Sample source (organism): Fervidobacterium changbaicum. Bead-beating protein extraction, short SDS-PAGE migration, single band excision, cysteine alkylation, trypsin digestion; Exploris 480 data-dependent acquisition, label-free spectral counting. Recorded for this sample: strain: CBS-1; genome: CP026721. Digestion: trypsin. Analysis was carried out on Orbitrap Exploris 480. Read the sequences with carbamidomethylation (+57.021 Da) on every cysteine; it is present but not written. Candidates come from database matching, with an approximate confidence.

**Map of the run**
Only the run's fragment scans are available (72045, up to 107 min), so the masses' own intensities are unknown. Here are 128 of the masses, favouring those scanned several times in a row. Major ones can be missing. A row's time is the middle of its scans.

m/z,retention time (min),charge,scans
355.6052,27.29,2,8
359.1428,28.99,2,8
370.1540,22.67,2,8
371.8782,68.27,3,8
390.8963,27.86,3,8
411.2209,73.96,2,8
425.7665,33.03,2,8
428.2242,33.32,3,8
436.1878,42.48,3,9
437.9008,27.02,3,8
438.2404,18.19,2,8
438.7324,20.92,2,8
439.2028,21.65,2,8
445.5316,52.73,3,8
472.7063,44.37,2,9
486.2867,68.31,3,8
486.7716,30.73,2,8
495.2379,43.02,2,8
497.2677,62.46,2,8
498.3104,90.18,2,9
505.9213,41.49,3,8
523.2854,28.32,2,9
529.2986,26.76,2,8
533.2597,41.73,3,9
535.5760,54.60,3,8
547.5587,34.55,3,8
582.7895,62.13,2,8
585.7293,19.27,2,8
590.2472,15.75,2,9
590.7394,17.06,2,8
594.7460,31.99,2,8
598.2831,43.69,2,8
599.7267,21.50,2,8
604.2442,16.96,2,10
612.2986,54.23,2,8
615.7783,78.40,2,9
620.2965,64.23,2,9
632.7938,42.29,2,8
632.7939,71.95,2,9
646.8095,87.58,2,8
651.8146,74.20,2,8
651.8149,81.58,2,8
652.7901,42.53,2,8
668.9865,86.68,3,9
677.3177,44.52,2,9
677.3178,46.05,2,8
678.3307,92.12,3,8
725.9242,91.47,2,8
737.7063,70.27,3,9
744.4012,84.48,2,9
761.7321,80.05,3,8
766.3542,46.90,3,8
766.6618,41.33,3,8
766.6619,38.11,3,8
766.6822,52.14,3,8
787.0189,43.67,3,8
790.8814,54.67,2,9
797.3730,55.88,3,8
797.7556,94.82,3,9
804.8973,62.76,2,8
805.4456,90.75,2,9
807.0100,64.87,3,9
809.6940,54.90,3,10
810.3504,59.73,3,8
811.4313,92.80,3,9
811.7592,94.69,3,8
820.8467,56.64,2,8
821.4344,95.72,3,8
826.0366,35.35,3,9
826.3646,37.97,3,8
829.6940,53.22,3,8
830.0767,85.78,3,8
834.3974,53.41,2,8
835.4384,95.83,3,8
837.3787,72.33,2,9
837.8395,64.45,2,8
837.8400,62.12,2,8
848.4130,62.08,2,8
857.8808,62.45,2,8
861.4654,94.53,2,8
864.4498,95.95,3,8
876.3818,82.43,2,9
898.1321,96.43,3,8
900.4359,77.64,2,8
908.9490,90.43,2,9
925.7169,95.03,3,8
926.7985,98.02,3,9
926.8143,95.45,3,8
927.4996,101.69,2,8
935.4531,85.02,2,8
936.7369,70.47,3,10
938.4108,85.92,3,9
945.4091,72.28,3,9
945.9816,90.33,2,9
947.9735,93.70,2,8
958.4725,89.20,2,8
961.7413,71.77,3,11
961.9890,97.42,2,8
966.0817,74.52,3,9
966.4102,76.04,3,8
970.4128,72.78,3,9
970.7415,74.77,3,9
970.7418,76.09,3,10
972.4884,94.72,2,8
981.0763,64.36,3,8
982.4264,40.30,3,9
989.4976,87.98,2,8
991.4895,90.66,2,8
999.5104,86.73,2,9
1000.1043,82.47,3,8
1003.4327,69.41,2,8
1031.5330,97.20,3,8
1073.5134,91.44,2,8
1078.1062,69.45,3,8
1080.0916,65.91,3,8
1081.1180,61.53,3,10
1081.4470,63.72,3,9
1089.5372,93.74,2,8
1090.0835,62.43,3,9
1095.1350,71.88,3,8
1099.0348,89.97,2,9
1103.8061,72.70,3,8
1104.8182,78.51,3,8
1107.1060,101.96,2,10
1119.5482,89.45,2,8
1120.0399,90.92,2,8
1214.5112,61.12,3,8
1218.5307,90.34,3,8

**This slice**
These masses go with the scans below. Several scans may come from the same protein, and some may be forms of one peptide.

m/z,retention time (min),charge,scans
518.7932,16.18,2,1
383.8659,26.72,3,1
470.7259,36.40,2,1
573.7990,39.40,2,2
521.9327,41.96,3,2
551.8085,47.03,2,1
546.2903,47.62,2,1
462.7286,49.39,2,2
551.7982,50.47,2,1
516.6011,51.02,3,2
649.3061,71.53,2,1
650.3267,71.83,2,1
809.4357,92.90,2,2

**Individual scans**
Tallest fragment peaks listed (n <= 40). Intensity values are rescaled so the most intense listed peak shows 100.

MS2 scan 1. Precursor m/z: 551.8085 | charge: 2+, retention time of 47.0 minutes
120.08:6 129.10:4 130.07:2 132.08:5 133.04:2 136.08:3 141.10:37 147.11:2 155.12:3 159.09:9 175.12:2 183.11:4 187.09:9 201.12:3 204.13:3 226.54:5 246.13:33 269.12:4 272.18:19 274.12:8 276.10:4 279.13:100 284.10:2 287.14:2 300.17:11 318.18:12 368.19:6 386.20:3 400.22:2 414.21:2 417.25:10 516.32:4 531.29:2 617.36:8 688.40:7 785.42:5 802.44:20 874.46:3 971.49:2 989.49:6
Possible sequences:
1. LWNATVVNGK as its M+1 isotope - 0.99
Identified fragments:
129.10,y1-H2O+
147.11,y1+
159.09,imm(W)
204.13,y2+
269.12,int(NAT-H2O)
272.18,a2+
287.14,int(NAT)
300.17,b2+
318.18,y3+
386.20,int(NATV)
400.22,y4-NH3+
414.21,b3+
417.25,y4+
516.32,y5+
617.36,y6+
688.40,y7+
785.42,y8-NH3+
802.44,y8+
971.49,y9-NH3+

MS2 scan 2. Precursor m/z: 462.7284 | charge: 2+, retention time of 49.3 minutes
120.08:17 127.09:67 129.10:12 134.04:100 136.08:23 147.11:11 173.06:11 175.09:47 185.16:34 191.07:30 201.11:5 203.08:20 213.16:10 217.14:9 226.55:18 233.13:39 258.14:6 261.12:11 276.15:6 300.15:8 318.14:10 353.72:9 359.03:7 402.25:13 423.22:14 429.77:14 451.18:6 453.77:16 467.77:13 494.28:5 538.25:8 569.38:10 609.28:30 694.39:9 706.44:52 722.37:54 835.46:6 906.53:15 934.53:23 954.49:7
Possible sequences:
1. AMIADFEK - 0.99
Identified fragments:
120.08,imm(F)
129.10,y1-H2O+
147.11,y1+
175.09,a2+
203.08,b2+
258.14,y2-H2O+
276.15,y2+
300.15,int(IAD)
423.22,y3+
538.25,y4+
609.28,y5+
722.37,y6+

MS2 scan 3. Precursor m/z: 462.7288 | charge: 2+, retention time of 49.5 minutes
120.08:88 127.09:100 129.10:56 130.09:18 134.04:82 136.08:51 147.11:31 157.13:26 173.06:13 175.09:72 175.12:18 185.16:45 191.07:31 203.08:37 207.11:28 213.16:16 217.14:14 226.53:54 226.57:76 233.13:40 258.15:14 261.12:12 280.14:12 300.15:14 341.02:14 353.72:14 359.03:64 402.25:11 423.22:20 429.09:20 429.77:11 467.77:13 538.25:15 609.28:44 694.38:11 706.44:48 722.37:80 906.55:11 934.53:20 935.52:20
The same precursor as scan 2 and at about the same time. The peaks in common include that scan's b2+, y1+, y3+, y4+, y5+ and y6+.
Possible sequences:
1. AMIADFEK - 0.99
Identified fragments:
120.08,imm(F)
129.10,y1-H2O+
130.09,y1-NH3+
147.11,y1+
175.09,a2+
203.08,b2+
258.15,y2-H2O+
300.15,int(IAD)
423.22,y3+
538.25,y4+
609.28,y5+
722.37,y6+

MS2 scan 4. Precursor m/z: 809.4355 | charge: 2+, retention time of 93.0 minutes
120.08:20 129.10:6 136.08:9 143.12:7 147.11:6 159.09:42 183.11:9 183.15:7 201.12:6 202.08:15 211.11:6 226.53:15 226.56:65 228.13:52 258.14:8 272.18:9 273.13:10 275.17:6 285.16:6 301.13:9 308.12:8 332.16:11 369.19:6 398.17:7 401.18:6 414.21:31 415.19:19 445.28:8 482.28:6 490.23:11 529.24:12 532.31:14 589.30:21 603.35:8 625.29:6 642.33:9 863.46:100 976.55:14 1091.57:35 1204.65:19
Possible sequences:
1. INWLDIPYASAVQK - 0.99
Identified fragments:
129.10,y1-H2O+
136.08,imm(Y)
147.11,y1+
159.09,imm(W)
211.11,b2-NH3+
228.13,b2+
258.14,y2-NH3+
273.13,int(NW-CO)
275.17,y2+
301.13,int(NW)
332.16,int(PYA)
414.21,b3+
415.19,int(WLD)
445.28,y4+
490.23,int(PYASA)
529.24,int(NWLD)
532.31,y5+
589.30,int(PYASAV)
603.35,y6+
625.29,b5-NH3+
642.33,b5+
863.46,y8+
976.55,y9+
1091.57,y10+
1204.65,y11+

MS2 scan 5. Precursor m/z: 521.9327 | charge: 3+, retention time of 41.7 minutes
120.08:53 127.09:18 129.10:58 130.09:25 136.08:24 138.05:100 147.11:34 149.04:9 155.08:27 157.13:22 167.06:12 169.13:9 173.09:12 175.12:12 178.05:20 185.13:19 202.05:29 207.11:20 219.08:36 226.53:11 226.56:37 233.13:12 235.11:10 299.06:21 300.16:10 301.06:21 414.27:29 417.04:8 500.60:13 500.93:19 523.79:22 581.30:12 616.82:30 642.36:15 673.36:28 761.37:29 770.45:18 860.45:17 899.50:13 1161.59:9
Possible sequences:
1. AM(+15.99)IADFEKNNPGIK - 0.99
Identified fragments:
120.08,imm(F)
129.10,y1-H2O+
130.09,y1-NH3+
147.11,y1+
155.08,b2-CH4SO+
219.08,b2+
300.16,int(IAD)
414.27,y4+
500.60,prec-CH4SO+++
500.93,prec-CH4SO+++ isotope
523.79,y9++
581.30,y10++
616.82,y11++
642.36,y6+
673.36,y12++
770.45,y7+
899.50,y8+
1161.59,y10+

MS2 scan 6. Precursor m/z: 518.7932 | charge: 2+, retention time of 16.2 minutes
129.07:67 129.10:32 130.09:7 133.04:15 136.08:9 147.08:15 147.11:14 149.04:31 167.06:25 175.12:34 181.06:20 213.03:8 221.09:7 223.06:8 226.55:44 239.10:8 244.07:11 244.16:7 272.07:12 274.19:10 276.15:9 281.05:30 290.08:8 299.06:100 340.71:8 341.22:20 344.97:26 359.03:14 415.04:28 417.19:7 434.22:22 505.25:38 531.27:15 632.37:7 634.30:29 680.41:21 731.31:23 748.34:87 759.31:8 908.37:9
Possible sequences:
1. AGLDPNKPPK - 0.90
Identified fragments:
129.07,b2+
129.10,y1-H2O+
130.09,y1-NH3+
147.11,y1+
244.16,y2+
340.71,y6++
341.22,y3+
680.41,y6+

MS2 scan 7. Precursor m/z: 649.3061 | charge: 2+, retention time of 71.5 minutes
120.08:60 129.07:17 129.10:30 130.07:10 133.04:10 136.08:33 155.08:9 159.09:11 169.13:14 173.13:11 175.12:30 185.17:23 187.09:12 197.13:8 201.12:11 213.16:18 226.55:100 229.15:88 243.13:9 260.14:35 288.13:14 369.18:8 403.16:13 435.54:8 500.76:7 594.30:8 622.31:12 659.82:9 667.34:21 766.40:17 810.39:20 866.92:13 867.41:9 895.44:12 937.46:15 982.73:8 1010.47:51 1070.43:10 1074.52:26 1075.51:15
Possible sequences:
1. TWDEVLEYSR - 0.99
Identified fragments:
136.08,imm(Y)
159.09,imm(W)
175.12,y1+
260.14,a2+
288.13,b2+
403.16,b3+
667.34,y5+
766.40,y6+
895.44,y7+
1010.47,y8+

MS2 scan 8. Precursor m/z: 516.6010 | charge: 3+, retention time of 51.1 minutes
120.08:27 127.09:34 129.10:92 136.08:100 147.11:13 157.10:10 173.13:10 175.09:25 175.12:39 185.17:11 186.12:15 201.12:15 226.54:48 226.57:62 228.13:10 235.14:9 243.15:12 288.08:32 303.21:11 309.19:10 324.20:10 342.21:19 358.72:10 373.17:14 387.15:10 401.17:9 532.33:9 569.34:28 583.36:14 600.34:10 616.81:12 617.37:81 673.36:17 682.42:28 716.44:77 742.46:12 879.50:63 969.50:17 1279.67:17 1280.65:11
Against scan 5, the neutral mass is about 16.00 Da lighter. Shared peaks include that scan's y1+, y11++ and y12++.
Possible sequences:
1. AMIADFEKNNPGIK - 0.60
Identified fragments:
120.08,imm(F)
129.10,y1-H2O+
147.11,y1+
175.09,a2+
616.81,y11++
673.36,y12++

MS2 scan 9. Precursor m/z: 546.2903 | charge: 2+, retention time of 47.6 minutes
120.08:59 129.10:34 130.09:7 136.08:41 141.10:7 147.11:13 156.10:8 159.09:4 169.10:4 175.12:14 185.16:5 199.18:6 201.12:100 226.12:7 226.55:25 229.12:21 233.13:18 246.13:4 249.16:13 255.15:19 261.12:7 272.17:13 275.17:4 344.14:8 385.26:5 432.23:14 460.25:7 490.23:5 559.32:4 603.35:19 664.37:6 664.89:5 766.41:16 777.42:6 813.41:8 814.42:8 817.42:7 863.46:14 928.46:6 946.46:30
Against scan 4, this peptide measures about 526.29 Da lighter. Recurring here: scan 4's y1+, y2+, y6+ and y8+.
Possible sequences:
1. DIPYASAVQK - 0.99
Identified fragments:
129.10,y1-H2O+
130.09,y1-NH3+
136.08,imm(Y)
147.11,y1+
201.12,a2+
229.12,b2+
233.13,int(PY-CO)
261.12,int(PY)
275.17,y2+
432.23,y8++
490.23,int(PYASA)
603.35,y6+
766.41,y7+
863.46,y8+

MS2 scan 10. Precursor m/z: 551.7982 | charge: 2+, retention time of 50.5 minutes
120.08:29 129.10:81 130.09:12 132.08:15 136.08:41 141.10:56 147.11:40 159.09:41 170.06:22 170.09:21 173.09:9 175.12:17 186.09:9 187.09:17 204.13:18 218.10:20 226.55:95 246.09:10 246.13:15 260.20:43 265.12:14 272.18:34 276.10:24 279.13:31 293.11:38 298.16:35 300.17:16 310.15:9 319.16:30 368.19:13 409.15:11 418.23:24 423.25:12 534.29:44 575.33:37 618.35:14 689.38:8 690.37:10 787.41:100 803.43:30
Possible sequences:
1. LWNATVVN(+0.98)GK - 0.99
Identified fragments:
129.10,y1-H2O+
130.09,y1-NH3+
147.11,y1+
159.09,imm(W)
204.13,y2+
272.18,a2+
300.17,b2+
319.16,y3+
418.23,y4+
618.35,y6+
689.38,y7+
803.43,y8+

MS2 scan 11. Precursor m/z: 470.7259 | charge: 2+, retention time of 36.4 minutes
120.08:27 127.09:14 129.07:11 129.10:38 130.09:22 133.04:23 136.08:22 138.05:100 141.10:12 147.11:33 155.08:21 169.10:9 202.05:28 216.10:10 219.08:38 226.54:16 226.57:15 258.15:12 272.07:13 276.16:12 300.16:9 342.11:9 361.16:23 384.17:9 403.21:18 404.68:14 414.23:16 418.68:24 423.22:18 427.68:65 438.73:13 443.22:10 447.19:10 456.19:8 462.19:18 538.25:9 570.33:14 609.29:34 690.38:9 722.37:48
Relative to scan 3, this peptide measures about 15.99 Da heavier. Shared peaks include that scan's y1+, y3+, y4+, y5+ and y6+. Moved by the same mass: scan 3's b2+ to 219.08.
Possible sequences:
1. AM(+15.99)IADFEK - 0.99
Identified fragments:
120.08,imm(F)
129.10,y1-H2O+
130.09,y1-NH3+
147.11,y1+
155.08,b2-CH4SO+
219.08,b2+
258.15,y2-H2O+
276.16,y2+
300.16,int(IAD)
423.22,y3+
447.19,int(M(+15.99)IAD)
538.25,y4+
609.29,y5+
722.37,y6+

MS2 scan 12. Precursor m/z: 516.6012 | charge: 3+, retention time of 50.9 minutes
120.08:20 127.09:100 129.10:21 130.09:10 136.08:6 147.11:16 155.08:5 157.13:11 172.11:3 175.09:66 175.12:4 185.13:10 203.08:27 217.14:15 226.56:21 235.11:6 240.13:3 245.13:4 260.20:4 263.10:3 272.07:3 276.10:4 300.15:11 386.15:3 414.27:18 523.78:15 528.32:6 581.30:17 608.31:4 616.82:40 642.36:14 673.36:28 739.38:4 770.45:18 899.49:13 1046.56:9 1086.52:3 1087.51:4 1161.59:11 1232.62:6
Compared with scan 5, this peptide measures about 15.99 Da lighter. The peaks in common include that scan's y6+, y7+, y8+, y9++, y10+, y10++, y11++ and y12++. Moved by the same mass: scan 5's b2+ to 203.08.
Possible sequences:
1. AMIADFEKNNPGIK - 0.99
Identified fragments:
120.08,imm(F)
127.09,int(PG-CO)
129.10,y1-H2O+
130.09,y1-NH3+
147.11,y1+
155.08,int(PG)
157.13,int(IA-CO)
175.09,a2+
185.13,int(IA)
203.08,b2+
217.14,int(MI-CO)
235.11,int(DF-CO)
245.13,int(MI)
260.20,y2+
263.10,int(DF)
300.15,int(IAD)
414.27,y4+
523.78,y9++
528.32,y5+
581.30,y10++
608.31,y11-NH3++
616.82,y11++
642.36,y6+
673.36,y12++
770.45,y7+
899.49,y8+
1046.56,y9+
1161.59,y10+
1232.62,y11+

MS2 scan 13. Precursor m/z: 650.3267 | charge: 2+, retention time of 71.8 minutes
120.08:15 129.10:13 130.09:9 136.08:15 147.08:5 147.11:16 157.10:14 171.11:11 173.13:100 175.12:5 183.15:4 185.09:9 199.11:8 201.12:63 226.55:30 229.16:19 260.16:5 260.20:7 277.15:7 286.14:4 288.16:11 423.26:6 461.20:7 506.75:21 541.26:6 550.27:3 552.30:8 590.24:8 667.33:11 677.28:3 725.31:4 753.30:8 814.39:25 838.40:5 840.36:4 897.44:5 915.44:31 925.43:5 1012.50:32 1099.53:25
Possible sequences:
1. SLSPTFDEYLK - 0.99
Identified fragments:
120.08,imm(F)
129.10,y1-H2O+
130.09,y1-NH3+
136.08,imm(Y)
147.11,y1+
157.10,int(SP-CO)
171.11,int(PT-CO)
173.13,a2+
185.09,int(SP)
199.11,int(PT)
201.12,b2+
260.16,a3+
260.20,y2+
277.15,int(YL)
286.14,int(SPT)
288.16,b3+
423.26,y3+
461.20,int(PTFD)
506.75,y8++
541.26,y9-H2O++
550.27,y9++
552.30,y4+
590.24,int(PTFDE)
667.33,y5+
753.30,int(PTFDEY)
814.39,y6+
897.44,y7-H2O+
915.44,y7+
1012.50,y8+
1099.53,y9+

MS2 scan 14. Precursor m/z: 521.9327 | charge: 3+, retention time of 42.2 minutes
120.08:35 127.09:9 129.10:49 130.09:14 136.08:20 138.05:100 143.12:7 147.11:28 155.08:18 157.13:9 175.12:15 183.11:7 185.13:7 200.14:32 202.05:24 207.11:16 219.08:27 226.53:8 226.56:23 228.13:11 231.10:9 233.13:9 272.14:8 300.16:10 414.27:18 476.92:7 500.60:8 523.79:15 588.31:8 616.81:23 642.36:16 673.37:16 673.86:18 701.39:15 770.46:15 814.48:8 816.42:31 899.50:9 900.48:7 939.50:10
The same precursor as scan 5 and at about the same time. Recurring here: that scan's y1+, y4+, y6+, y7+, y8+, y9++, y11++ and y12++.
Possible sequences:
1. AM(+15.99)IADFEKNNPGIK - 0.99
Identified fragments:
120.08,imm(F)
129.10,y1-H2O+
130.09,y1-NH3+
147.11,y1+
155.08,b2-CH4SO+
219.08,b2+
300.16,int(IAD)
414.27,y4+
500.60,prec-CH4SO+++
523.79,y9++
616.81,y11++
642.36,y6+
673.37,y12++
770.46,y7+
899.50,y8+

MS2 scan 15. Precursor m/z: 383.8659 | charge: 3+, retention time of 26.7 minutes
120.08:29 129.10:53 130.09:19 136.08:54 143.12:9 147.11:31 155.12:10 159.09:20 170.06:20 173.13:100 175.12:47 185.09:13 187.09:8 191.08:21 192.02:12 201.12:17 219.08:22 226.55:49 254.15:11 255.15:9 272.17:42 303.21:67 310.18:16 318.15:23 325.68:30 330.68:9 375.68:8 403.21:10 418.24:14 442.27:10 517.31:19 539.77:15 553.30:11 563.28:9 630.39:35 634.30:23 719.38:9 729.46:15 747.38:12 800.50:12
Possible sequences:
1. AYRENLMPR - 0.99
Identified fragments:
136.08,imm(Y)
175.12,y1+
255.15,y2-NH3+
272.17,y2+
403.21,y3+
539.77,y8++
634.30,b5+
719.38,a6+
747.38,b6+
Looks chimeric with: TVM(+15.99)AVLVDKR [z=3] - b2+ 201.12, y2+ 303.21, y3+ 418.24, y4+ 517.31, y5+ 630.39, y6+ 729.46, y7+ 800.50

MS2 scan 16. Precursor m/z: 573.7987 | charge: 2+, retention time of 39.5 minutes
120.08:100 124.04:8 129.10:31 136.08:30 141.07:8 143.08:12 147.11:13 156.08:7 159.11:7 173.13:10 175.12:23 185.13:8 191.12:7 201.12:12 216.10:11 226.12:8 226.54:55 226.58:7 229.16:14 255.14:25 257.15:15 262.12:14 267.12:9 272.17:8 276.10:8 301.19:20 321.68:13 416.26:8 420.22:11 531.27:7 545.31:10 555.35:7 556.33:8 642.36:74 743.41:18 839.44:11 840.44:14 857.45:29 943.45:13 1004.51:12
Possible sequences:
1. AAFNTPEAVAR - 0.99
Identified fragments:
120.08,imm(F)
143.08,b2+
175.12,y1+
216.10,int(NT)
262.12,int(FN)
321.68,y6++
416.26,y4+
420.22,y8-H2O++
545.31,y5+
642.36,y6+
743.41,y7+
839.44,y8-H2O+
857.45,y8+
1004.51,y9+

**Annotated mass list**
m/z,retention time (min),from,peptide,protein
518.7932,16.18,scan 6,AGLDPNKPPK,Sugar ABC transporter substrate-binding protein (A0ABX5QQX7)
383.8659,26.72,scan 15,AYRENLMPR,Sugar ABC transporter substrate-binding protein (A0ABX5QQX7)
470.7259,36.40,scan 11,AM(+15.99)IADFEK,Sugar ABC transporter substrate-binding protein (A0ABX5QQX7)
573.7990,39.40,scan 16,AAFNTPEAVAR,Sugar ABC transporter substrate-binding protein (A0ABX5QQX7)
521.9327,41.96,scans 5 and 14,AM(+15.99)IADFEKNNPGIK,Sugar ABC transporter substrate-binding protein (A0ABX5QQX7)
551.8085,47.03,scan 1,LWNATVVNGK as its M+1 isotope,Sugar ABC transporter substrate-binding protein (A0ABX5QQX7)
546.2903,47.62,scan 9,DIPYASAVQK,Sugar ABC transporter substrate-binding protein (A0ABX5QQX7)
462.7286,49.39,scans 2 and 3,AMIADFEK,Sugar ABC transporter substrate-binding protein (A0ABX5QQX7)
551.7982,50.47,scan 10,LWNATVVN(+0.98)GK,Sugar ABC transporter substrate-binding protein (A0ABX5QQX7)
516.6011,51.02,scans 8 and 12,AMIADFEKNNPGIK,Sugar ABC transporter substrate-binding protein (A0ABX5QQX7)
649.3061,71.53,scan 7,TWDEVLEYSR,Sugar ABC transporter substrate-binding protein (A0ABX5QQX7)
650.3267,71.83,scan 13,SLSPTFDEYLK,Sugar ABC transporter substrate-binding protein (A0ABX5QQX7)
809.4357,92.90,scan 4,INWLDIPYASAVQK,Sugar ABC transporter substrate-binding protein (A0ABX5QQX7)

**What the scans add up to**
- Scans 1, 2, 3, 4, 5, 6, 7, 9, 10, 11, 12, 13, 14, 15 and 16: 10 peptides of Sugar ABC transporter substrate-binding protein (CBS1_02555, A0ABX5QQX7). These scans cover residues 29-67, 116-125, 148-167, 203-213 and 220-228 of its 415 residues. Scan 8 may belong here too.